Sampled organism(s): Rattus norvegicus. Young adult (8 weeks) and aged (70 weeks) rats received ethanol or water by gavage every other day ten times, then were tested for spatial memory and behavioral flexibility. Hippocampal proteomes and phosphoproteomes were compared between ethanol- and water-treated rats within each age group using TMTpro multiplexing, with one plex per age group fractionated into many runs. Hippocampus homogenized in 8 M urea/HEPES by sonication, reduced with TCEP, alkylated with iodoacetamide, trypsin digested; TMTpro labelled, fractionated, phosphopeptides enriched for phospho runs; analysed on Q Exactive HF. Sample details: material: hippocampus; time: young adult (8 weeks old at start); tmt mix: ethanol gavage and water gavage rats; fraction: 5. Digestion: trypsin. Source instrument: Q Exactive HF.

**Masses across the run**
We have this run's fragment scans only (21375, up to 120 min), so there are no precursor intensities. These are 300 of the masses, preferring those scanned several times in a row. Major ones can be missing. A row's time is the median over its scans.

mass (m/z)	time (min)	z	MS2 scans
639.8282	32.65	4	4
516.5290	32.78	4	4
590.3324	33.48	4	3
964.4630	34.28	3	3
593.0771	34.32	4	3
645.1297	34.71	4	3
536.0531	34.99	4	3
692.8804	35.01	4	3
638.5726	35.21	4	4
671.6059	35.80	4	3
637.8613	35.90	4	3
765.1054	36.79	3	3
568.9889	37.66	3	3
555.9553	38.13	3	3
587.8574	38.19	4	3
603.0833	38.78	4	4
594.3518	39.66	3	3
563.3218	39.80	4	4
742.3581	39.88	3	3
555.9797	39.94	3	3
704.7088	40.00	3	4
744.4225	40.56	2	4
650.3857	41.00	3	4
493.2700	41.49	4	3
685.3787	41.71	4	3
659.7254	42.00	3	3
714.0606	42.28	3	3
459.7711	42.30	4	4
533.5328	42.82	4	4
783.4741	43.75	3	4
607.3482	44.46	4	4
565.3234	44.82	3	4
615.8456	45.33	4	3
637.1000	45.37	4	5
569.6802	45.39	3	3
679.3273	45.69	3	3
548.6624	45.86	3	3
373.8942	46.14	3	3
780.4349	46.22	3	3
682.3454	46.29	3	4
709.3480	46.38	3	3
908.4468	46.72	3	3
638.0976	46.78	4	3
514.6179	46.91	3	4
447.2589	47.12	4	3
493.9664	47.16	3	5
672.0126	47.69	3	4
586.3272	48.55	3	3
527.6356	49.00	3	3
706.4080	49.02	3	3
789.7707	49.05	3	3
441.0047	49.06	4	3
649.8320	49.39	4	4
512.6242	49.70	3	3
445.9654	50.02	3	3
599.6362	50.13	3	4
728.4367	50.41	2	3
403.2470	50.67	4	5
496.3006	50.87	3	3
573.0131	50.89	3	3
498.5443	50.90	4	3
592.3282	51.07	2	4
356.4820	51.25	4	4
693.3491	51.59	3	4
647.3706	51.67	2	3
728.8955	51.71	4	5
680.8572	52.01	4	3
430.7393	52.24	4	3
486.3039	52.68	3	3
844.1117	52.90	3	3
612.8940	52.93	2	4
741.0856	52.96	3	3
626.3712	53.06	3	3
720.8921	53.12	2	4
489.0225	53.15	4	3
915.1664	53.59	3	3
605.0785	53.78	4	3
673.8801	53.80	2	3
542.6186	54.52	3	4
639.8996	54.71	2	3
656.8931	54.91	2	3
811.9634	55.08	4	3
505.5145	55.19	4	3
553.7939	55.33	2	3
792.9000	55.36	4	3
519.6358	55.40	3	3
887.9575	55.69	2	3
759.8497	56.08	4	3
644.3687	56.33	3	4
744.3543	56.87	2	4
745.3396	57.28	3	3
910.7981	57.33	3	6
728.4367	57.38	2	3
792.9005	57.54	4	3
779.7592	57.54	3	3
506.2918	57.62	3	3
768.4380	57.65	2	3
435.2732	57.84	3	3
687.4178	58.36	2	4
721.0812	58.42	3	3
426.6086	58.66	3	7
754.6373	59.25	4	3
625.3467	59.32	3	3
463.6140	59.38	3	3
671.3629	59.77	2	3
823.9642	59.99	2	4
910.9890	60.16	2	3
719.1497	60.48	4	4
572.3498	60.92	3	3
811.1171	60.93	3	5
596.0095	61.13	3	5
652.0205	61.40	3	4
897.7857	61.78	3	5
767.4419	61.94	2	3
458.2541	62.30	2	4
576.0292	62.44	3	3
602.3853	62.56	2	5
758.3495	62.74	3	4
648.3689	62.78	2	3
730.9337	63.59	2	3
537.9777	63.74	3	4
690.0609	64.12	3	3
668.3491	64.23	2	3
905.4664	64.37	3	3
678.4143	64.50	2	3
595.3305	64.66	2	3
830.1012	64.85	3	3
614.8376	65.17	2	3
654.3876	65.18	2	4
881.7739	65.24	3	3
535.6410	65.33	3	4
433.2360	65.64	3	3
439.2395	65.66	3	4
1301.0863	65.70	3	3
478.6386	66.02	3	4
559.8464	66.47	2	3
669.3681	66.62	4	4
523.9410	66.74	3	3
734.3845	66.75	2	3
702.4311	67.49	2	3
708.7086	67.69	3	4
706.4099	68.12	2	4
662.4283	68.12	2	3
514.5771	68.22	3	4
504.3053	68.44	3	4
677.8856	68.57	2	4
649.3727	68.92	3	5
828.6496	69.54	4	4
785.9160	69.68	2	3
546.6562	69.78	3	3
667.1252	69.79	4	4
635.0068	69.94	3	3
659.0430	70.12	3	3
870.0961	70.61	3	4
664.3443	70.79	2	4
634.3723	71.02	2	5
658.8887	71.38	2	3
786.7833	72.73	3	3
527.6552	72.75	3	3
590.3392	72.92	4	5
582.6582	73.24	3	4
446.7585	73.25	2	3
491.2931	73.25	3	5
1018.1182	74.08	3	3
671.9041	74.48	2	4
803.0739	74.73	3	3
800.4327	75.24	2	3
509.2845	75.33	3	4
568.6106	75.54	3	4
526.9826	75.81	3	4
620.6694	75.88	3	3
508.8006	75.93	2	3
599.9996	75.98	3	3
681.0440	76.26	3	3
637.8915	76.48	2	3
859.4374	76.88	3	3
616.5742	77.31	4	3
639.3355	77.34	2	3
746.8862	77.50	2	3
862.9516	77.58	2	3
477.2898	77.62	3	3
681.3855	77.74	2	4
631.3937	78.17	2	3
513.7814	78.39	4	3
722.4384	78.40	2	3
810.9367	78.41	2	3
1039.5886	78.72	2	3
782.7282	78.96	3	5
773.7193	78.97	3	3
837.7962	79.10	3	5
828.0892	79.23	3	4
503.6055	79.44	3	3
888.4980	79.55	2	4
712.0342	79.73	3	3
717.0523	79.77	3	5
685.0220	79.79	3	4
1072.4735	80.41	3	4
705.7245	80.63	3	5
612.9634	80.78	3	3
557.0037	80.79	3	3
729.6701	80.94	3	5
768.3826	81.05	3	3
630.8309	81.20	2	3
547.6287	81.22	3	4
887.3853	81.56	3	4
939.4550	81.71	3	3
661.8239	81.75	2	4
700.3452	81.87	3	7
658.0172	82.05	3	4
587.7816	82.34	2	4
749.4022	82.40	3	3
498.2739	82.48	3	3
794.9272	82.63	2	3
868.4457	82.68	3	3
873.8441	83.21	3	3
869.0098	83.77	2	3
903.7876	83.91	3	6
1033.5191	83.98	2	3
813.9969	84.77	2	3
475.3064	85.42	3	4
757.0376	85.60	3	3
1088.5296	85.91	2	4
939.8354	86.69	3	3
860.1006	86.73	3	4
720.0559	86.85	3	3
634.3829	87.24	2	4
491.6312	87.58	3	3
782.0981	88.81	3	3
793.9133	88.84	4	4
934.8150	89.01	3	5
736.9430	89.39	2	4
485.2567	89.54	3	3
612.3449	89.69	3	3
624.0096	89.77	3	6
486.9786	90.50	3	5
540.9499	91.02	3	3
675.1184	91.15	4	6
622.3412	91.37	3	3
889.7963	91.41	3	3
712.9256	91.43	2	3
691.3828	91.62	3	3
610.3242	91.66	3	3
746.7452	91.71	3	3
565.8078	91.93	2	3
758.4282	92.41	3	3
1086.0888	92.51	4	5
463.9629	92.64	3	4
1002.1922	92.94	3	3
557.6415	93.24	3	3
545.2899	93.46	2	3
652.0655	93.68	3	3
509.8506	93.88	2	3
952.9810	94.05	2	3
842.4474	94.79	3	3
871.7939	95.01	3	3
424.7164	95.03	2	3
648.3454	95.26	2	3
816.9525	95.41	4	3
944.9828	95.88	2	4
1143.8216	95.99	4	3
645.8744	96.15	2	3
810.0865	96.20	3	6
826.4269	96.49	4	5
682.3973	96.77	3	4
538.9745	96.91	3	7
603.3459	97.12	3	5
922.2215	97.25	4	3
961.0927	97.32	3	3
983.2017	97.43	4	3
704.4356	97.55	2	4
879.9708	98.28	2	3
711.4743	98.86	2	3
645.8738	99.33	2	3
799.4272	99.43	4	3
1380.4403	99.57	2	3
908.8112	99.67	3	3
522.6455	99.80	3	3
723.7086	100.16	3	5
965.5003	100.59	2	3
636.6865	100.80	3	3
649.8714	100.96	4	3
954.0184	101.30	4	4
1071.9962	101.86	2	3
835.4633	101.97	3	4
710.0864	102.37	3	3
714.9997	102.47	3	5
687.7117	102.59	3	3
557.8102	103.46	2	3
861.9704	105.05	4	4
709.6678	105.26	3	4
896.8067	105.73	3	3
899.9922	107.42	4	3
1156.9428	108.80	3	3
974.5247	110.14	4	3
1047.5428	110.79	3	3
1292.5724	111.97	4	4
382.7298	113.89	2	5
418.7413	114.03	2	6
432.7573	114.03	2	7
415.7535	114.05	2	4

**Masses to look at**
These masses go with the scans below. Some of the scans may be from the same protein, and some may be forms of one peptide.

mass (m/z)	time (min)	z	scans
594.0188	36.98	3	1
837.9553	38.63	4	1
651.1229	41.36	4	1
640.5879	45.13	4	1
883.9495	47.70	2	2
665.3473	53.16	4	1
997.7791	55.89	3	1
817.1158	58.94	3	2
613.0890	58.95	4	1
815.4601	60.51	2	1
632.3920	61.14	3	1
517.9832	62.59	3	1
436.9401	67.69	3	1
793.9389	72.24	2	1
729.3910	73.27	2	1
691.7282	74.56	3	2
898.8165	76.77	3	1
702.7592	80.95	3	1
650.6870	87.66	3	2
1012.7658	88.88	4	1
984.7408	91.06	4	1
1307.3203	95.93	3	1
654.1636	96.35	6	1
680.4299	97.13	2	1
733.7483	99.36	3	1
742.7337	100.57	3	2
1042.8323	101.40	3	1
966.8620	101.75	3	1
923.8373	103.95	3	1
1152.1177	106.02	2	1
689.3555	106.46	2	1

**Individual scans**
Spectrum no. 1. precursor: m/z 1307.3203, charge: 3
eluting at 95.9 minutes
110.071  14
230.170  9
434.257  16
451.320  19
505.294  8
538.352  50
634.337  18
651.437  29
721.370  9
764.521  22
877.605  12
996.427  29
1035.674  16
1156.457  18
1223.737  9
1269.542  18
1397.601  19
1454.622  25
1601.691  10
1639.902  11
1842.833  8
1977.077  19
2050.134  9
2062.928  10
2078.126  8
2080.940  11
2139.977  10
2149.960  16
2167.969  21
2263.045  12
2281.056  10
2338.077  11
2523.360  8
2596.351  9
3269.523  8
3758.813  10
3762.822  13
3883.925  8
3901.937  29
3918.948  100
Candidate sequences:
- [TMTpro]-EAESC[Carbamidomethyl]DC[Carbamidomethyl]LQGFQLTHSLGGGTGSGMGTLLISK[TMTpro] (0.99)
What each peak is: 538.352: y2, 651.437: y3, 996.427: b6, 1454.622: b10, 764.521: y4, 2167.969: b16, 1977.077: y18, 451.320: y1, 1397.601: b9, 634.337: b3, 1269.542: b8, 1156.457: b7, 2149.960: b16-H2O, 434.257: b1, 1035.674: y7, 110.071: imm H, 2263.045: b17-H2O, 877.605: y5, 1639.902: y15, 2080.940: b15, 2338.077: b18, 1601.691: b11, 2062.928: b15-H2O, 2281.056: b17, 2139.977: a16, 721.370: b4, 1223.737: y9, 2078.126: y19, 505.294: b2, 1842.833: b13, 2523.360: y23, 3269.523: b29

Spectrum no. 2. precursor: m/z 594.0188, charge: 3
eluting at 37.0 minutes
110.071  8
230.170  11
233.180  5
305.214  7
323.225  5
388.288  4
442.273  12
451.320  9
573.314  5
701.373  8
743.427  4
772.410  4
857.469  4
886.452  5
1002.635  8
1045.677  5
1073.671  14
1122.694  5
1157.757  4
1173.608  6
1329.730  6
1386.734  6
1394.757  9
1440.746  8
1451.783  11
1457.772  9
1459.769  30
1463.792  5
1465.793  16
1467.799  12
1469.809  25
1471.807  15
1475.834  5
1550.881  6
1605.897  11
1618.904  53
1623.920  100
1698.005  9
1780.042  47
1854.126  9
Candidate sequences:
- [TMTpro]-GK[TMTpro]ENYEK[TMTpro] (0.90)
What each peak is: 1780.042: p, 451.320: y1, 305.214: tag ion, 1329.730: b6, 857.469: y4, 743.427: y3

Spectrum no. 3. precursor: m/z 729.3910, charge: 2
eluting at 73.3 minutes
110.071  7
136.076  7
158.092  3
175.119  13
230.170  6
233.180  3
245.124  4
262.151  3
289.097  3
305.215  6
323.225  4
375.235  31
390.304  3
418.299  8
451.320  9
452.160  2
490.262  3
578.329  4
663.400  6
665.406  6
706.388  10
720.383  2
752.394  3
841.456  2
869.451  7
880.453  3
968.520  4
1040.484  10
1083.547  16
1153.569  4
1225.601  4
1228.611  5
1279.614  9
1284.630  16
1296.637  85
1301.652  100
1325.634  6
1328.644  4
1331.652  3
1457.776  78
Candidate sequences:
- [TMTpro]-LC[Carbamidomethyl]QYVDISR (0.99)
What each peak is: 1457.776: p, 375.235: y3, 1083.547: b6, 175.119: y1, 1040.484: y8, 706.388: b3, 418.299: b1, 869.451: b4, 136.076: imm Y, 305.215: tag ion, 578.329: b2, 245.124: y2-NH3, 968.520: b5, 752.394: y6, 390.304: a1, 490.262: y4, 262.151: y2, 880.453: y7, 158.092: y1-NH3, 841.456: a4, 720.383: p-H2O²⁺, 452.160: int(C[Carbamidomethyl]QY)

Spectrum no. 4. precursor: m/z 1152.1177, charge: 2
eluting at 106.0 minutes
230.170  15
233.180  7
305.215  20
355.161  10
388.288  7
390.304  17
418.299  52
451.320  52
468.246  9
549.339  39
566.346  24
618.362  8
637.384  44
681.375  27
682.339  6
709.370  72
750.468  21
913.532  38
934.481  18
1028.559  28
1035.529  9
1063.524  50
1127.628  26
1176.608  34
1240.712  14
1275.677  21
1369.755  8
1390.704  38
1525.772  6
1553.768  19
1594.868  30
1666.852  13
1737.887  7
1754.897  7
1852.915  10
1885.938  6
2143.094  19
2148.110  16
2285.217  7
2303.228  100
Candidate sequences:
- [TMTpro]-LMC[Carbamidomethyl]PQEIVDYIADK[TMTpro] (0.99)
What each peak is: 2303.228: p, 709.370: b3, 451.320: y1, 418.299: b1, 1063.524: b6, 637.384: y3, 549.339: b2, 913.532: y5, 1390.704: b9, 1176.608: b7, 1594.868: y11, 1028.559: y6, 681.375: a3, 1127.628: y7, 566.346: y2, 1275.677: b8, 750.468: y4, 305.215: tag ion, 1553.768: b10, 934.481: b5, 390.304: a1, 1240.712: y8, 1666.852: b11, 355.161: int(PQE), 1852.915: b13, 1035.529: a6, 468.246: int(PQEI), 1369.755: y9, 1754.897: y12, 1737.887: b12, 1885.938: y13, 1525.772: a10, 682.339: int(PQEIVD)

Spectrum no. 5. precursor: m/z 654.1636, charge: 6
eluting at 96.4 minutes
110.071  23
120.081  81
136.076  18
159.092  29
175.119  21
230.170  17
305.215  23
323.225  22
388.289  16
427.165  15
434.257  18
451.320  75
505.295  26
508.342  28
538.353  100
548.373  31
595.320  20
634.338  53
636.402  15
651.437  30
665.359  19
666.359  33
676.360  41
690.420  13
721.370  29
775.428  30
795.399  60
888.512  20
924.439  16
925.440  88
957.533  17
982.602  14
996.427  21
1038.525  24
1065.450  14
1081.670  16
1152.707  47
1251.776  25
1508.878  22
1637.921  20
Same neutral mass as scan 1, at another charge and at about the same time. Recurring here: that scan's b1, b2, b3, b4, b6, y1, y2 and y3.
Candidate sequences:
- [TMTpro]-EAESC[Carbamidomethyl]DC[Carbamidomethyl]LQGFQLTHSLGGGTGSGMGTLLISK[TMTpro] (0.90)
What each peak is: 538.353: y2, 120.081: imm F, 451.320: y1, 634.338: b3, 651.437: y3, 721.370: b4, 505.295: b2, 110.071: imm H, 305.215: tag ion, 996.427: b6, 434.257: b1

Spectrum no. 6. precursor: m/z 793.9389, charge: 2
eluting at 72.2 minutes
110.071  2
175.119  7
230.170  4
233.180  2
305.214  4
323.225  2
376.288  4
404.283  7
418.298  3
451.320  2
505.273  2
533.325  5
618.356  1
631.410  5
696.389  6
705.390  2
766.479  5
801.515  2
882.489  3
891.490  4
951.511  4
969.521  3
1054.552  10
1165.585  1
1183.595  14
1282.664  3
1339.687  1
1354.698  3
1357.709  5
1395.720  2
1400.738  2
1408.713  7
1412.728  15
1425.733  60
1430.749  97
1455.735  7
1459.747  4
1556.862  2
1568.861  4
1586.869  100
Candidate sequences:
- [TMTpro]-VEYVSSLGSSVR (0.99)
What each peak is: 1586.869: p, 1183.595: y11, 1054.552: y10, 175.119: y1, 404.283: b1, 696.389: b3, 533.325: b2, 305.214: tag ion, 951.511: b6-H2O, 891.490: y9, 376.288: a1, 969.521: b6, 882.489: b5, 705.390: y7, 505.273: y5, 1165.585: y11-H2O, 618.356: y6

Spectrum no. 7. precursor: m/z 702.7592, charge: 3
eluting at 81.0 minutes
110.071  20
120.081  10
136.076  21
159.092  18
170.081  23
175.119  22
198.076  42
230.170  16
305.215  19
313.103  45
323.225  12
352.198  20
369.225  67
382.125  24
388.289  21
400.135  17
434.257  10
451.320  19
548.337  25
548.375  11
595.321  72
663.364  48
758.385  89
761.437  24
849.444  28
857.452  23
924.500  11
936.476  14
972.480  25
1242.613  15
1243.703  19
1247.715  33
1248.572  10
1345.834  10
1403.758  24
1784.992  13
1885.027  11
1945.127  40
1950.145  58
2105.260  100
Candidate sequences:
- [TMTpro]-EIVDYIADK[TMTpro]K[TMTpro] (0.65)
What each peak is: 761.437: b4, 136.076: imm Y, 305.215: tag ion, 451.320: y1, 924.500: b5, 434.257: b1, 1345.834: y6

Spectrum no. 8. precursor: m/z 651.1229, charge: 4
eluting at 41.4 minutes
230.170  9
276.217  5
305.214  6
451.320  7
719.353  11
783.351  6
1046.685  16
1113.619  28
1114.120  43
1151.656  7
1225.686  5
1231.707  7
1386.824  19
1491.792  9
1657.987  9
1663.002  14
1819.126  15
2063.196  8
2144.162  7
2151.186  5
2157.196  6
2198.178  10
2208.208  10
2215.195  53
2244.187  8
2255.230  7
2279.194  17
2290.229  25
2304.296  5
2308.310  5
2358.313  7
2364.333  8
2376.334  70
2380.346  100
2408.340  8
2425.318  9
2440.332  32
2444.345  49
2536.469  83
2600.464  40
Candidate sequences:
- [TMTpro]-M[Oxidation]SEDK[TMTpro]PQDYK[TMTpro]K[TMTpro] (0.90)
What each peak is: 1386.824: y6, 1046.685: y3, 1819.126: y7, 719.353: b4-CH4SO, 1491.792: b8-CH4SO, 2063.196: y9, 1151.656: b5-CH4SO, 451.320: y1, 783.351: b4, 305.214: tag ion

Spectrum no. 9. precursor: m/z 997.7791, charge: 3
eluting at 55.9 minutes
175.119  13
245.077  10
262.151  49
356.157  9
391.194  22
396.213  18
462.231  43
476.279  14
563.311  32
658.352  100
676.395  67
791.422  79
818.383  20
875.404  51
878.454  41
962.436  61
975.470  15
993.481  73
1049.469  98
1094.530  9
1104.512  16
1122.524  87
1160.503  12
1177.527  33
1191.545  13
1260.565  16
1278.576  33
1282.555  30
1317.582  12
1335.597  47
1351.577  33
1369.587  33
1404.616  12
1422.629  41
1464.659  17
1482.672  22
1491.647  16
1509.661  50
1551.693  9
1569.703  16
Candidate sequences:
- [TMTpro]-GNSLDSDEC[Carbamidomethyl]SLSSGTQSSGC[Carbamidomethyl]PVAESR (0.99)
What each peak is: 658.352: y6, 1049.469: y10, 1122.524: b8, 791.422: b5, 993.481: b7, 676.395: b4, 962.436: y9, 875.404: y8, 1509.661: y15, 262.151: y2, 1335.597: y13, 462.231: y4, 878.454: b6, 1422.629: y14, 1177.527: y11, 1369.587: b10, 1278.576: y12, 1351.577: b10-H2O, 563.311: b3, 1282.555: b9, 1482.672: b11, 391.194: y3, 818.383: y7, 1464.659: b11-H2O, 1569.703: b12, 1104.512: b8-H2O, 1491.647: y15-H2O, 1260.565: y12-H2O, 975.470: b7-H2O, 476.279: b2, 175.119: y1, 1404.616: y14-H2O, 1160.503: y11-NH3, 1317.582: y13-H2O, 245.077: int(DE), 1551.693: b12-H2O, 1094.530: a8

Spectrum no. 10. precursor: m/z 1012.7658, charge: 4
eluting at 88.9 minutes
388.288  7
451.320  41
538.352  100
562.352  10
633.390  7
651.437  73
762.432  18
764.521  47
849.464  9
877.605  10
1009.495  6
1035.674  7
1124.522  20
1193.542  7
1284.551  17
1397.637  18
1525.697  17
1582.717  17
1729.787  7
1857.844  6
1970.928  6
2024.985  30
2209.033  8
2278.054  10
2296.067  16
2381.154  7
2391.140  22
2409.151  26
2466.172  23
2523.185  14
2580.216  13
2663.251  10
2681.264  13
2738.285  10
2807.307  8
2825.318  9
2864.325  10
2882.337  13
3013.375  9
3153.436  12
Relative to scan 1, this peptide measures about 128.10 Da heavier. Shared peaks include scan 1's y1, y2, y3, y4, y5 and y7. Shifted by that mass: scan 1's b1 to 562.352 (b2 here), b2 to 633.390 (b3 here), b3 to 762.432 (b4 here), b4 to 849.464 (b5 here), b6 to 1124.522 (b7 here).
Candidate sequences:
- K[TMTpro]EAESC[Carbamidomethyl]DC[Carbamidomethyl]LQGFQLTHSLGGGTGSGMGTLLISK[TMTpro] (0.99)
What each peak is: 538.352: y2, 651.437: y3, 764.521: y4, 451.320: y1, 2409.151: b18, 2466.172: b19, 2391.140: b18-H2O, 1124.522: b7, 1397.637: b9, 762.432: b4, 1525.697: b10, 1284.551: b8, 1582.717: b11, 2296.067: b17, 2523.185: b20, 2580.216: b21, 2681.264: b22, 2882.337: b25, 3153.436: b28-H2O, 877.605: y5, 2663.251: b22-H2O, 2278.054: b17-H2O, 562.352: b2, 2738.285: b23, 2864.325: b25-H2O, 849.464: b5, 3013.375: b26, 2825.318: b24, 2209.033: b16, 2807.307: b24-H2O, 633.390: b3, 1729.787: b12, 2381.154: a18, 1035.674: y7, 1009.495: b6, 1970.928: b14, 1857.844: b13

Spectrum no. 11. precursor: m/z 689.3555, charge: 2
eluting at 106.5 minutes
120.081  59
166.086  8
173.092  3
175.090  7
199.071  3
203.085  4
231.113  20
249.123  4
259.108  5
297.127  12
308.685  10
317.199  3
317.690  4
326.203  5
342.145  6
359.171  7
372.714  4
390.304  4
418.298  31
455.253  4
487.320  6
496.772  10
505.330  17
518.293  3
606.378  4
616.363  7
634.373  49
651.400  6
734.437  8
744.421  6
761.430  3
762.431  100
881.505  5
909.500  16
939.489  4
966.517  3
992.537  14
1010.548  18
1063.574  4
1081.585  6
Candidate sequences:
- [TMTpro]-ISEQFTAMF (0.99)
What each peak is: 762.431: b4, 120.081: imm F, 634.373: b3, 418.298: b1, 231.113: int(FT-H2O), 1010.548: b6, 505.330: b2, 909.500: b5, 992.537: b6-H2O, 297.127: y2, 734.437: a4, 166.086: y1, 175.090: int(AM-CO), 616.363: b3-H2O, 487.320: b2-H2O, 744.421: b4-H2O, 1081.585: b7, 881.505: a5, 249.123: int(FT), 390.304: a1, 1063.574: b7-H2O, 203.085: int(AM), 606.378: a3, 173.092: int(TA)

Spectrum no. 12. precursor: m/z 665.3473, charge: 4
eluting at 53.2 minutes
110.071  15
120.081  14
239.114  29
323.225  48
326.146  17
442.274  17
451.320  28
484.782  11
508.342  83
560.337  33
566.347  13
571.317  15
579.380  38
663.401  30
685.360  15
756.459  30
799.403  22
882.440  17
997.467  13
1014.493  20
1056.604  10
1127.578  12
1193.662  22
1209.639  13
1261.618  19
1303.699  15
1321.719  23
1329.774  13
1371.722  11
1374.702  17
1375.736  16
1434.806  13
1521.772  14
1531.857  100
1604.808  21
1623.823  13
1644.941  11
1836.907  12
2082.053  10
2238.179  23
Candidate sequences:
- [TMTpro]-THSPQTSAM[Oxidation]LFTVDNEAGK[TMTpro] (0.90)
What each peak is: 508.342: y2, 579.380: y3, 451.320: y1, 1604.808: b12-H2O, 1261.618: b9, 1374.702: b10, 110.071: imm H, 1521.772: b11, 120.081: imm F, 1836.907: b14

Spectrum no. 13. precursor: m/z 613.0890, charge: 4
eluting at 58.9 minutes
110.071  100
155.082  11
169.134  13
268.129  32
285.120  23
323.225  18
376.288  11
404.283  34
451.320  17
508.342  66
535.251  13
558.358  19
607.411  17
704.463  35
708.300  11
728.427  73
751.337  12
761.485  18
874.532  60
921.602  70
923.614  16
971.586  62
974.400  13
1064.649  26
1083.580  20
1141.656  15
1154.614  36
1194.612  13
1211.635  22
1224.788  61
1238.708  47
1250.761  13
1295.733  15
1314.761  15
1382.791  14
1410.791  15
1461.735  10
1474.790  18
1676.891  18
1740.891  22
Candidate sequences:
- [TMTpro]-VGPP[Oxidation]GPSGNAGPP[Oxidation]GPP[Oxidation]GPVGK[TMTpro] (0.70)
What each peak is: 728.427: b5, 508.342: y2, 971.586: y7, 874.532: y6, 1238.708: y10, 1154.614: b10, 704.463: y4, 404.283: b1, 268.129: int(GPP[Oxidation]), 1211.635: b11, 1083.580: b9, 558.358: b3, 761.485: y5, 607.411: y3, 451.320: y1, 1141.656: y9, 1295.733: y11, 1194.612: b11-NH3, 535.251: int(PP[Oxidation]GPP[Oxidation]G), 155.082: int(GP), 376.288: a1, 1461.735: b14-NH3

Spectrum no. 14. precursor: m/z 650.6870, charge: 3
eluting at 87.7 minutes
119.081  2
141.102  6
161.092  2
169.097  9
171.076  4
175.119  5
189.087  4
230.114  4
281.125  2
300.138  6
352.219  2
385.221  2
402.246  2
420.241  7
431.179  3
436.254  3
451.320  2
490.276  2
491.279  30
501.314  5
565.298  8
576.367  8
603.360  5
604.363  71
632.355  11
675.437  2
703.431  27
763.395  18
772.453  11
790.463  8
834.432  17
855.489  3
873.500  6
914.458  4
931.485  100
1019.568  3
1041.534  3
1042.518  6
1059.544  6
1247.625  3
Candidate sequences:
- [TMTpro]-DAIVSTQPAMMVNLR (0.99)
What each peak is: 931.485: y8, 604.363: b3, 491.279: b2, 703.431: b4, 763.395: y6, 834.432: y7, 772.453: b5-H2O, 632.355: y5, 169.097: int(PA), 790.463: b5, 576.367: a3, 420.241: b1, 1042.518: y9-NH3, 141.102: int(PA-CO), 1059.544: y9, 300.138: int(PAM), 873.500: b6-H2O, 501.314: y4, 175.119: y1, 189.087: int(ST), 171.076: int(ST-H2O), 914.458: y8-NH3, 230.114: int(TQ), 431.179: int(PAMM), 1247.625: y11, 1019.568: b7, 402.246: y3, 675.437: a4, 161.092: int(ST-CO), 385.221: y3-NH3

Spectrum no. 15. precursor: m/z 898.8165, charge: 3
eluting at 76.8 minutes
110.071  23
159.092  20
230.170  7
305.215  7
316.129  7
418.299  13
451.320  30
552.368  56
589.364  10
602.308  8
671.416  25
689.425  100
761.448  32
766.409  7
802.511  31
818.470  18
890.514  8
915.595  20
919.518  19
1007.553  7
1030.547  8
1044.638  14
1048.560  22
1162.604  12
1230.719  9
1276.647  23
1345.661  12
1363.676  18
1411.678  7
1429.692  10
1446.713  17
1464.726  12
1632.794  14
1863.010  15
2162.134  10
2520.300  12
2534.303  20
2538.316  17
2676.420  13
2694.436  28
Candidate sequences:
- [TMTpro]-LGNTAGTENNSTWELIHTK[TMTpro] (0.99)
What each peak is: 689.425: y3, 552.368: y2, 761.448: b5, 802.511: y4, 451.320: y1, 2694.436: p, 671.416: y3-H2O, 110.071: imm H, 1276.647: b10, 1048.560: b8, 159.092: imm W, 915.595: y5, 919.518: b7, 818.470: b6, 1363.676: b11, 1446.713: b12-H2O, 1632.794: b13-H2O, 1044.638: y6, 418.299: b1, 1162.604: b9, 1464.726: b12, 1345.661: b11-H2O, 589.364: b3, 1230.719: y7, 1030.547: b8-H2O, 316.129: int(WE), 305.215: tag ion

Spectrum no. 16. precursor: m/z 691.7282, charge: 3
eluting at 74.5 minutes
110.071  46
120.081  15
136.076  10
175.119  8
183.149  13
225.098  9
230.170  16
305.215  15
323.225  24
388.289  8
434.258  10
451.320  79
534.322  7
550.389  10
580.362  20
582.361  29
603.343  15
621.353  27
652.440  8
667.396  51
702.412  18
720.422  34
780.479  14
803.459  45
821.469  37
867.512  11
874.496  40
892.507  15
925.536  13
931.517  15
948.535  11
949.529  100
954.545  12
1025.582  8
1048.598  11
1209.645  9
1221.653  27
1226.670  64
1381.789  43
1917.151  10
Candidate sequences:
- [TMTpro]-AASSVTAGVASSLSEK[TMTpro] (0.99)
What each peak is: 949.529: b8, 451.320: y1, 667.396: y3, 803.459: b6-H2O, 874.496: b7-H2O, 821.469: b6, 720.422: b5, 621.353: b4, 580.362: y2, 702.412: b5-H2O, 603.343: b4-H2O, 892.507: b7, 305.215: tag ion, 931.517: b8-H2O, 780.479: y4, 954.545: y6, 1048.598: b9, 867.512: y5, 434.258: y5²⁺, 1025.582: y7, 534.322: b3

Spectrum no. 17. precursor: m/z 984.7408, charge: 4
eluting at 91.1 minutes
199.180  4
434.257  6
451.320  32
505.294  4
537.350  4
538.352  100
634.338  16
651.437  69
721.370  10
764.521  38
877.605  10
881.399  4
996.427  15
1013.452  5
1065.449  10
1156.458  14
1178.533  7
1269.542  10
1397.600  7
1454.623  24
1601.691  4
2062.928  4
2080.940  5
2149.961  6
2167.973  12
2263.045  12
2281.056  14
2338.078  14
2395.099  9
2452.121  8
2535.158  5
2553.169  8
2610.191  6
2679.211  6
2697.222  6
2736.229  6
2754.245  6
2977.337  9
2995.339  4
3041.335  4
Against scan 1, this peptide measures about 16.00 Da heavier. Shared peaks include that scan's b16, b17, b18, y1, y2, y3, y4 and y5.
Candidate sequences:
- [TMTpro]-EAESC[Carbamidomethyl]DC[Carbamidomethyl]LQGFQLTHSLGGGTGSGM[Oxidation]GTLLISK[TMTpro] (0.99)
What each peak is: 538.352: y2, 651.437: y3, 764.521: y4, 451.320: y1, 1454.623: b10, 634.338: b3, 996.427: b6, 2281.056: b17, 1156.458: b7, 2338.078: b18, 2167.973: b16, 2263.045: b17-H2O, 1269.542: b8, 877.605: y5, 721.370: b4, 2395.099: b19, 2452.121: b20, 2553.169: b21, 1397.600: b9, 2149.961: b16-H2O, 434.257: b1, 2754.245: b24, 2697.222: b23, 2736.229: b24-H2O, 2679.211: b23-H2O, 2610.191: b22, 2535.158: b21-H2O, 2080.940: b15, 505.294: b2, 881.399: b5, 1601.691: b11, 2062.928: b15-H2O, 3041.335: b27-H2O, 2995.339: b27-CH4SO

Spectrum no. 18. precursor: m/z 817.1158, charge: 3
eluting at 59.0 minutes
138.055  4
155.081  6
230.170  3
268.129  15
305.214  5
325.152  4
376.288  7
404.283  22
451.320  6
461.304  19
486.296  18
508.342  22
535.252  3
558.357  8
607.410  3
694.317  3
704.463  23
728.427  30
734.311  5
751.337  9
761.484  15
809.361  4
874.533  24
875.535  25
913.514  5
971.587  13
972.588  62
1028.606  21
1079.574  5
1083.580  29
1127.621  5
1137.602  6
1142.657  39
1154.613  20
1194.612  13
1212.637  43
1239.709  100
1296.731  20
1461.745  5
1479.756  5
Candidate sequences:
- [TMTpro]-VGPP[Oxidation]GPSGNAGPP[Oxidation]GPP[Oxidation]GPVGK[TMTpro] (0.70)
What each peak is: 728.427: b5, 1083.580: b9, 875.535: y6 13C, 874.533: y6, 704.463: y4, 508.342: y2, 404.283: b1, 1028.606: y8, 1154.613: b10, 461.304: b2, 486.296: y7²⁺, 761.484: y5, 268.129: int(GPP[Oxidation]), 1194.612: b11-NH3, 971.587: y7, 558.357: b3, 376.288: a1, 451.320: y1, 155.081: int(GP), 305.214: tag ion, 325.152: int(GPP[Oxidation]G), 535.252: int(PP[Oxidation]GPP[Oxidation]G), 607.410: y3

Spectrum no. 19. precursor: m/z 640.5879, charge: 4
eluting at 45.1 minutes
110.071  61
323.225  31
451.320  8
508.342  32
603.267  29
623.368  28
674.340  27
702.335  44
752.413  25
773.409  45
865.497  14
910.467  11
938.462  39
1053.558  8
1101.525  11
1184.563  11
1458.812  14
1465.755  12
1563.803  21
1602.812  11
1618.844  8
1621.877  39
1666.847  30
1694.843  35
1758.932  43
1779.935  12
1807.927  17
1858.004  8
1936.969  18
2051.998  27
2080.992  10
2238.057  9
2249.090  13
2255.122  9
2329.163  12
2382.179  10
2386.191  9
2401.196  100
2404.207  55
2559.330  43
Candidate sequences:
- [TMTpro]-RGQTC[Carbamidomethyl]VVHYTGMLEDGK[TMTpro] (0.90)
What each peak is: 110.071: imm H, 2559.330: p, 1694.843: b12, 508.342: y2, 1666.847: a12, 623.368: y3, 2051.998: b15, 752.413: y4, 1563.803: b11, 1936.969: b14, 1807.927: b13, 865.497: y5, 1779.935: a13, 451.320: y1, 1053.558: y7

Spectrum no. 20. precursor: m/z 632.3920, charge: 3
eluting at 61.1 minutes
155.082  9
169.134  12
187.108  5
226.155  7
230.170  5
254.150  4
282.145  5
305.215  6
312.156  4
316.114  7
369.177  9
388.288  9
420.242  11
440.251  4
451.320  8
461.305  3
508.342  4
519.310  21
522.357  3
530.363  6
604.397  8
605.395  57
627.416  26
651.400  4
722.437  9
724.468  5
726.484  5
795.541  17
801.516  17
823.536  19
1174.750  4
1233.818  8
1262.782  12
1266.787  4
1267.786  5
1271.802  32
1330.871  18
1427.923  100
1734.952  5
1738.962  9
Candidate sequences:
- DVGPVPPK[TMTpro]PVPGK[TMTpro] (0.99)
What each peak is: 1427.923: y8, 605.395: y3, 627.416: int(PPK[TMTpro]), 823.536: int(PVPPK[TMTpro]), 1330.871: y7, 801.516: y5, 155.082: int(GP), 369.177: b4, 1233.818: y6, 451.320: y1, 530.363: int(PK[TMTpro]), 305.215: tag ion, 726.484: int(VPPK[TMTpro]), 187.108: a2, 724.468: int(PPK[TMTpro]P), 508.342: y2, 254.150: int(VGP)

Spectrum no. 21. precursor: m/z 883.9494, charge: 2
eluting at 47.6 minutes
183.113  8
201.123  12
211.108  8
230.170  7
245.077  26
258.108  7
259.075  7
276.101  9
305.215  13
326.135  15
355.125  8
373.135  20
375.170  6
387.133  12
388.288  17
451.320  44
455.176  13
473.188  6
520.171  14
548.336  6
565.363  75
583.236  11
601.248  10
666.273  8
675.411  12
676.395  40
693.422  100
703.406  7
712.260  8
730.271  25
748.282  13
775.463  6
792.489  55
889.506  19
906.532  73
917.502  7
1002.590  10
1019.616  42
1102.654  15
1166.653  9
Candidate sequences:
- EVDEQM[Oxidation]LNVQNK[TMTpro] (0.99)
What each peak is: 693.422: y3, 565.363: y2, 906.532: y5, 792.489: y4, 451.320: y1, 1019.616: y6, 676.395: y3-NH3, 245.077: int(DE), 730.271: b6-H2O, 373.135: int(DEQ), 889.506: y5-NH3, 326.135: b3-H2O, 1102.654: y7-CH4SO, 520.171: int(DEQM[Oxidation]), 455.176: b4-H2O, 305.215: tag ion, 748.282: b6, 675.411: y3-H2O, 201.123: a2, 583.236: b5-H2O, 601.248: b5, 1002.590: y6-NH3, 1166.653: y7, 276.101: int(QM[Oxidation]), 211.108: b2-H2O, 355.125: int(DEQ-H2O), 258.108: int(EQ), 473.188: b4, 775.463: y4-NH3, 548.336: y2-NH3, 375.170: int(M[Oxidation]LN)

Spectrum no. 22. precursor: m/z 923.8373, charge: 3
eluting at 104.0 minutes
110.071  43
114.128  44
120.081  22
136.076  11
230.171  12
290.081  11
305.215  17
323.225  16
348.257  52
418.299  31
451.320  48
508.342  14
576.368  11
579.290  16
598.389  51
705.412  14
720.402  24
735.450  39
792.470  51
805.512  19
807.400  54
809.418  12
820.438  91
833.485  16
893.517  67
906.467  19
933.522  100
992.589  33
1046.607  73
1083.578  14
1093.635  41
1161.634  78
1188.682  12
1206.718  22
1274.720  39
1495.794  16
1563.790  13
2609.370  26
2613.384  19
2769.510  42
Candidate sequences:
- [TMTpro]-ISAEDLIDLC[Carbamidomethyl]ELTVTGHFK[TMTpro] (0.99)
What each peak is: 933.522: b6, 820.438: b5, 1161.634: b8, 1046.607: b7, 893.517: y5, 792.470: y4, 598.389: y2, 451.320: y1, 110.071: imm H, 2769.510: p, 1093.635: y7, 1274.720: b9, 735.450: y3, 992.589: y6, 418.299: b1, 1206.718: y8, 120.081: imm F, 305.215: tag ion, 1495.794: y10, 705.412: b4, 1563.790: b11, 290.081: int(C[Carbamidomethyl]E), 576.368: b3

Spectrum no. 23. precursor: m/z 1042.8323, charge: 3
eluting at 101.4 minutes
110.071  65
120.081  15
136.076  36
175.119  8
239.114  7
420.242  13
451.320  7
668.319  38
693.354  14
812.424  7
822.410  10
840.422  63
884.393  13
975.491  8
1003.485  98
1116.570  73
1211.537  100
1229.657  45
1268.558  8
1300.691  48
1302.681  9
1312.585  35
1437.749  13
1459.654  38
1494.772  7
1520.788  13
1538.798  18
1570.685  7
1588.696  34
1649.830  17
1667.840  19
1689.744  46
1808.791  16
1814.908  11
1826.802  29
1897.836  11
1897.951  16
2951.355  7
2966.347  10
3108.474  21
Candidate sequences:
- [TMTpro]-DWSFYILAHTEFTPTETDVYAC[Carbamidomethyl]R (0.99)
What each peak is: 1211.537: y10, 1003.485: b5, 1116.570: b6, 110.071: imm H, 840.422: b4, 1300.691: b8, 1689.744: y14, 1229.657: b7, 1459.654: y12, 668.319: y5, 136.076: imm Y, 1312.585: y11, 1588.696: y13, 1826.802: y15, 1667.840: b11, 1538.798: b10, 1649.830: b11-H2O, 1808.791: y15-H2O, 1897.951: b13-H2O, 120.081: imm F, 693.354: b3, 1520.788: b10-H2O, 420.242: b1, 1437.749: b9, 884.393: y7, 1814.908: b12, 1897.836: y16, 822.410: b4-H2O, 975.491: a5, 175.119: y1, 239.114: int(HT), 812.424: a4, 1570.685: y13-H2O

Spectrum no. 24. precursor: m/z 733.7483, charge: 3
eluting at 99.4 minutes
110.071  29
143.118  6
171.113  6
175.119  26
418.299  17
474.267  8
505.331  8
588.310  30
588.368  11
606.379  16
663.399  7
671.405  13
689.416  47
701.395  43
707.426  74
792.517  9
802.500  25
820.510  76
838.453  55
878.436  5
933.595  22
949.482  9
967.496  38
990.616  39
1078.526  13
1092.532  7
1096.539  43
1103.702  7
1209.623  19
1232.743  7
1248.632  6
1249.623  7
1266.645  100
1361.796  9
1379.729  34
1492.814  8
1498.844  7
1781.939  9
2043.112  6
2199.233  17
Candidate sequences:
- [TMTpro]-ISTTLIGLEEHLNALDR (0.99)
What each peak is: 1266.645: y11, 820.510: b5, 707.426: b4, 838.453: y7, 689.416: b4-H2O, 1096.539: y9, 701.395: y6, 990.616: b7, 967.496: y8, 1379.729: y12, 588.310: y5, 110.071: imm H, 175.119: y1, 802.500: b5-H2O, 933.595: b6, 1209.623: y10, 2199.233: p, 418.299: b1, 606.379: b3, 1078.526: y9-H2O, 588.368: b3-H2O, 1781.939: y16, 949.482: y8-H2O, 792.517: a5, 1361.796: b10, 505.331: b2, 474.267: y4, 1492.814: y13, 1498.844: b11, 1249.623: y11-NH3, 1232.743: b9, 1103.702: b8, 143.118: int(IG-CO), 1248.632: y11-H2O, 171.113: int(IG)

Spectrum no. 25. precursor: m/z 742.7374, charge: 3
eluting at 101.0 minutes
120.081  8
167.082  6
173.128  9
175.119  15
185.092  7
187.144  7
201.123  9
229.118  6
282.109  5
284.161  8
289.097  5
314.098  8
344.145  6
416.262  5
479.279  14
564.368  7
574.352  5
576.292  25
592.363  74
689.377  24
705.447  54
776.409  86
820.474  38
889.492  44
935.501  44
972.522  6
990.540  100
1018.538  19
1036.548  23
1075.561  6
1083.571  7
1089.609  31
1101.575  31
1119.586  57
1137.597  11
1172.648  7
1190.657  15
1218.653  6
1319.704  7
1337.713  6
Candidate sequences:
- [TMTpro]-SSLLDDTTVTLSLC[Carbamidomethyl]QLR (0.99)
What each peak is: 990.540: y8, 776.409: y6, 592.363: b3, 1119.586: b8-H2O, 705.447: b4, 935.501: b6, 889.492: y7, 820.474: b5, 1089.609: y9, 576.292: y4, 689.377: y5, 1036.548: b7, 1018.538: b7-H2O, 175.119: y1, 1190.657: y10, 479.279: b2, 1137.597: b8, 173.128: int(SL-CO), 201.123: int(SL), 1172.648: y10-H2O, 564.368: a3, 1319.704: b10-H2O, 229.118: int(LD), 972.522: y8-H2O, 1337.713: b10, 344.145: int(LDD), 1218.653: b9-H2O, 289.097: int(C[Carbamidomethyl]Q), 574.352: b3-H2O, 416.262: y3

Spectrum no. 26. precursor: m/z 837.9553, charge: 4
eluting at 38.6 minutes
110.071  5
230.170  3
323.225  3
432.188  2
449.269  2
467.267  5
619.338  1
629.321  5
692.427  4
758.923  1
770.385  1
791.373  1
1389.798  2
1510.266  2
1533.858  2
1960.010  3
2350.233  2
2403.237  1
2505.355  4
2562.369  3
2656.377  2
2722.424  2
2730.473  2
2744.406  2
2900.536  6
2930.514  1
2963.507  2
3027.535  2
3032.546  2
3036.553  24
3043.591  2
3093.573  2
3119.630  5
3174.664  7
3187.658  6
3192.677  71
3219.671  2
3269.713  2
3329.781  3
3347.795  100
Candidate sequences:
- [TMTpro]-GSP[Oxidation]GPAGP[Oxidation]K[TMTpro]GSP[Oxidation]GEAGRP[Oxidation]GEAGLP[Oxidation]GAK[TMTpro] (0.30)
- [TMTpro]-GSP[Oxidation]GP[Oxidation]AGPK[TMTpro]GSP[Oxidation]GEAGRP[Oxidation]GEAGLP[Oxidation]GAK[TMTpro] (0.10)
Positional isomers that this scan does not fully resolve.
What each peak is, taking the likeliest candidate: 2900.536: y25, 692.427: y4, 2505.355: y20, 1960.010: y18, 2562.369: y21, 1533.858: b11, 449.269: b2, 1389.798: b9, 2730.473: y23, 619.338: b4, 758.923: y13²⁺

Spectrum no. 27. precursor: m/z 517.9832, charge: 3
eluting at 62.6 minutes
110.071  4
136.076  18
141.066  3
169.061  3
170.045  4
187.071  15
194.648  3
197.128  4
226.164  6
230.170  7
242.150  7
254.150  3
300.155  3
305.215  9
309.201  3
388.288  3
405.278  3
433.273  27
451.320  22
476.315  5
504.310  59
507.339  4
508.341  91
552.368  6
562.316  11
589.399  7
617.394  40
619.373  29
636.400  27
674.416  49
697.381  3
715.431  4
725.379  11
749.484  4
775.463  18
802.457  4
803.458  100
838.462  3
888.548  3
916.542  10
Candidate sequences:
- [TMTpro]-QALGELQGK[TMTpro] (0.99)
What each peak is: 803.458: b5, 508.341: y2, 504.310: b2, 674.416: b4, 617.394: b3, 619.373: y3-NH3, 433.273: b1, 636.400: y3, 451.320: y1, 775.463: a5, 187.071: int(GE), 916.542: b6, 305.215: tag ion, 589.399: a3, 242.150: int(LQ), 226.164: y1²⁺, 476.315: a2, 749.484: y4, 169.061: int(GE-H2O), 405.278: a1, 888.548: a6, 300.155: int(LGE)

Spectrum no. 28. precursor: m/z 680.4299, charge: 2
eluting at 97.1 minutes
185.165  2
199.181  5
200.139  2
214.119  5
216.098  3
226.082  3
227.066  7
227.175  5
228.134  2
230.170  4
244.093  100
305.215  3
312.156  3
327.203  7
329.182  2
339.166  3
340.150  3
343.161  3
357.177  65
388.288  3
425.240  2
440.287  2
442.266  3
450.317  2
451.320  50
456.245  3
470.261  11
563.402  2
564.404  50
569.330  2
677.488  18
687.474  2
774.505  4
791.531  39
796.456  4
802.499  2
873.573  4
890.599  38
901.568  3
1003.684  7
Candidate sequences:
- DQLIVNLLK[TMTpro] (0.99)
What each peak is: 244.093: b2, 357.177: b3, 451.320: y1, 564.404: y2, 791.531: y4, 890.599: y5, 677.488: y3, 470.261: b4, 227.066: b2-NH3, 1003.684: y6, 327.203: int(IVN), 214.119: int(VN), 227.175: int(LI), 199.181: int(LI-CO), 873.573: y5-NH3, 796.456: b7, 774.505: y4-NH3, 226.082: b2-H2O, 442.266: a4, 305.215: tag ion, 340.150: b3-NH3, 216.098: a2, 339.166: b3-H2O, 440.287: int(LIVN), 228.134: int(NL), 200.139: int(NL-CO), 329.182: a3, 569.330: b5

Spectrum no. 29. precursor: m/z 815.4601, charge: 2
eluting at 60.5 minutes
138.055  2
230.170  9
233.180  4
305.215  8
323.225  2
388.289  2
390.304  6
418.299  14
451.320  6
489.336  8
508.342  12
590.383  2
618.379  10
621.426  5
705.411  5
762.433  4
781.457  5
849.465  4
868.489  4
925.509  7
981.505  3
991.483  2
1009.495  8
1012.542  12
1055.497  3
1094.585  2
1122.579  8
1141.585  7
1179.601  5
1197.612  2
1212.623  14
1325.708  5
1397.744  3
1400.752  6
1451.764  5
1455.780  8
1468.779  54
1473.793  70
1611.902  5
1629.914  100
Candidate sequences:
- [TMTpro]-LAESGSC[Carbamidomethyl]LGK[TMTpro] (0.99)
What each peak is: 1629.914: p, 418.299: b1, 1212.623: y9, 508.342: y2, 1012.542: y7, 618.379: b3, 1122.579: b8, 489.336: b2, 305.215: tag ion, 1009.495: b7, 925.509: y6, 1141.585: y8, 451.320: y1, 390.304: a1, 621.426: y3, 705.411: b4, 1179.601: b9, 781.457: y4, 849.465: b6, 868.489: y5, 762.433: b5, 981.505: a7, 1094.585: a8, 991.483: b7-H2O, 590.383: a3

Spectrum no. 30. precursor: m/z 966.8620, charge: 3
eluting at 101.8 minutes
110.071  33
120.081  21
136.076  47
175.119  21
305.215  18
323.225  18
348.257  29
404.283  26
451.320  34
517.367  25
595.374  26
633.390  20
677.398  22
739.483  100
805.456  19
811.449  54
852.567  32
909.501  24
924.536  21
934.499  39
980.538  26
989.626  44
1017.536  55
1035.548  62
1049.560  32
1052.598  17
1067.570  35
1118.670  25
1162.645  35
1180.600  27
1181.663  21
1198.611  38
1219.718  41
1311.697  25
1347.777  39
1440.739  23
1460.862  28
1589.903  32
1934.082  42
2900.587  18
Candidate sequences:
- [TMTpro]-ITNFEASLPDINNLQISEGSK[TMTpro] (0.90)
What each peak is: 811.449: y5, 1162.645: b8-H2O, 1067.570: b7, 451.320: y1, 1049.560: b7-H2O, 595.374: y3, 980.538: b6, 909.501: b5, 924.536: y6, 120.081: imm F, 633.390: b3, 305.215: tag ion, 1052.598: y7

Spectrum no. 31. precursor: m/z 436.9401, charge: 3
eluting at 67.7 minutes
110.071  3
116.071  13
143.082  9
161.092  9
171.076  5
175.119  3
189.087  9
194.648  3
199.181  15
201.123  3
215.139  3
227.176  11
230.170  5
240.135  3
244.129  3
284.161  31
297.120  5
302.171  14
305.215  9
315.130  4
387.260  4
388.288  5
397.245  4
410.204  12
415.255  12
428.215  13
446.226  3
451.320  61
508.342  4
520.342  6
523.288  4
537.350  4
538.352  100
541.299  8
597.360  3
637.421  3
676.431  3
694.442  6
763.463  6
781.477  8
Candidate sequences:
- STLIISGVSK[TMTpro] (0.99)
What each peak is: 538.352: y2, 451.320: y1, 284.161: b3-H2O, 199.181: int(LI-CO), 302.171: b3, 415.255: b4, 227.176: int(LI), 305.215: tag ion, 161.092: a2, 189.087: b2, 781.477: y5, 694.442: y4, 520.342: y2-H2O, 763.463: y5-H2O, 171.076: b2-H2O, 387.260: a4, 397.245: b4-H2O, 244.129: int(SGV), 597.360: b6-H2O, 201.123: int(IS), 637.421: y3, 676.431: y4-H2O, 215.139: int(TL)

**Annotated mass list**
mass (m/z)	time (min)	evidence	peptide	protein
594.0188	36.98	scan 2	[TMTpro]-GK[TMTpro]ENYEK[TMTpro]	Htatsf1
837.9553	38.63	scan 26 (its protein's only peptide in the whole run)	[TMTpro]-GSP[Oxidation]GPAGP[Oxidation]K[TMTpro]GSP[Oxidation]GEAGRP[Oxidation]GEAGLP[Oxidation]GAK[TMTpro] (only a guess)	Col1a1, if the peptide is right (rests on one peptide)
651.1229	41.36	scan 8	[TMTpro]-M[Oxidation]SEDK[TMTpro]PQDYK[TMTpro]K[TMTpro]	Ctnnb1
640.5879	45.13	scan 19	[TMTpro]-RGQTC[Carbamidomethyl]VVHYTGMLEDGK[TMTpro]	Fkbp1a
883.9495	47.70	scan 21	EVDEQM[Oxidation]LNVQNK[TMTpro]	Tubb5 (or a close relative)
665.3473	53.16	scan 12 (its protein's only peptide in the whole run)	[TMTpro]-THSPQTSAM[Oxidation]LFTVDNEAGK[TMTpro]	Aars1 (rests on one peptide)
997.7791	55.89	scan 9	[TMTpro]-GNSLDSDEC[Carbamidomethyl]SLSSGTQSSGC[Carbamidomethyl]PVAESR	Tiam2
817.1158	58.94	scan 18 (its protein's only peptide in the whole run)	[TMTpro]-VGPP[Oxidation]GPSGNAGPP[Oxidation]GPP[Oxidation]GPVGK[TMTpro] (uncertain)	Col1a1, if the peptide is right (rests on one peptide)
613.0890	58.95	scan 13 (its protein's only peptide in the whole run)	[TMTpro]-VGPP[Oxidation]GPSGNAGPP[Oxidation]GPP[Oxidation]GPVGK[TMTpro] (uncertain)	Col1a1, if the peptide is right (rests on one peptide)
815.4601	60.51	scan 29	[TMTpro]-LAESGSC[Carbamidomethyl]LGK[TMTpro]	FAD synthase (A6J6F7)
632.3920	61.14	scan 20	DVGPVPPK[TMTpro]PVPGK[TMTpro]	Dlg3
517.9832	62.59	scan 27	[TMTpro]-QALGELQGK[TMTpro]	FAD synthase (A6J6F7)
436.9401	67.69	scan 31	STLIISGVSK[TMTpro]	C2cd2l
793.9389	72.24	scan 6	[TMTpro]-VEYVSSLGSSVR	Arhgap32
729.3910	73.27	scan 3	[TMTpro]-LC[Carbamidomethyl]QYVDISR	Tbck
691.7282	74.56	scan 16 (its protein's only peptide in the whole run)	[TMTpro]-AASSVTAGVASSLSEK[TMTpro]	Nedd1 (rests on one peptide)
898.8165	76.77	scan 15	[TMTpro]-LGNTAGTENNSTWELIHTK[TMTpro]	Tiam2
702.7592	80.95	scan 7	[TMTpro]-EIVDYIADK[TMTpro]K[TMTpro] (uncertain)	Ndufab1, if the peptide is right
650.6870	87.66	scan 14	[TMTpro]-DAIVSTQPAMMVNLR	C2cd2l
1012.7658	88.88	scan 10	K[TMTpro]EAESC[Carbamidomethyl]DC[Carbamidomethyl]LQGFQLTHSLGGGTGSGMGTLLISK[TMTpro]	Tubb5 (or a close relative)
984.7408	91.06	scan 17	[TMTpro]-EAESC[Carbamidomethyl]DC[Carbamidomethyl]LQGFQLTHSLGGGTGSGM[Oxidation]GTLLISK[TMTpro]	Tubb5 (or a close relative)
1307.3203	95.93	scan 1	[TMTpro]-EAESC[Carbamidomethyl]DC[Carbamidomethyl]LQGFQLTHSLGGGTGSGMGTLLISK[TMTpro]	Tubb5 (or a close relative)
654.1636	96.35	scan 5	[TMTpro]-EAESC[Carbamidomethyl]DC[Carbamidomethyl]LQGFQLTHSLGGGTGSGMGTLLISK[TMTpro]	Tubb5 (or a close relative)
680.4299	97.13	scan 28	DQLIVNLLK[TMTpro]	Ldha
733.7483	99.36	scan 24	[TMTpro]-ISTTLIGLEEHLNALDR	Tkfc
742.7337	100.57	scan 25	[TMTpro]-SSLLDDTTVTLSLC[Carbamidomethyl]QLR	Tbck
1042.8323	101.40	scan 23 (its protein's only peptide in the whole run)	[TMTpro]-DWSFYILAHTEFTPTETDVYAC[Carbamidomethyl]R	B2m (rests on one peptide)
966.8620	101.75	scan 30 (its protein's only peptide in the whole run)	[TMTpro]-ITNFEASLPDINNLQISEGSK[TMTpro]	Fry (rests on one peptide)
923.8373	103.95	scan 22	[TMTpro]-ISAEDLIDLC[Carbamidomethyl]ELTVTGHFK[TMTpro]	Tbck
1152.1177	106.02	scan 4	[TMTpro]-LMC[Carbamidomethyl]PQEIVDYIADK[TMTpro]	Ndufab1
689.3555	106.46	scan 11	[TMTpro]-ISEQFTAMF	Tubb5 (or a close relative)

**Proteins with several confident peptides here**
- Scans 1, 5, 10, 11, 17 and 21: 4 peptides of Tubulin beta-5 chain (Tubb5, P69897). These scans cover residues 122-154, 325-336 and 381-389 of its 444 residues. Each could also come from a close relative.
- Scans 3, 22 and 25: 3 peptides of TBC1 domain containing kinase (Tbck, A0ABK0M685). These scans cover residues 53-61, 373-389 and 764-782 of its 922 residues.
- Scans 9 and 15: 2 peptides of TIAM Rac1 associated GEF 2 (Tiam2, D3ZMS5). These scans cover residues 1423-1441 and 1532-1557 of its 1714 residues.
- Scans 14 and 31: 2 peptides of C2CD2-like (C2cd2l, F7EUW3). These scans cover residues 244-258 and 534-543 of its 708 residues.
- Scans 27 and 29: 2 peptides of FAD synthase (rCG_62600, A6J6F7). These scans cover residues 272-281 and 372-380 of its 552 residues.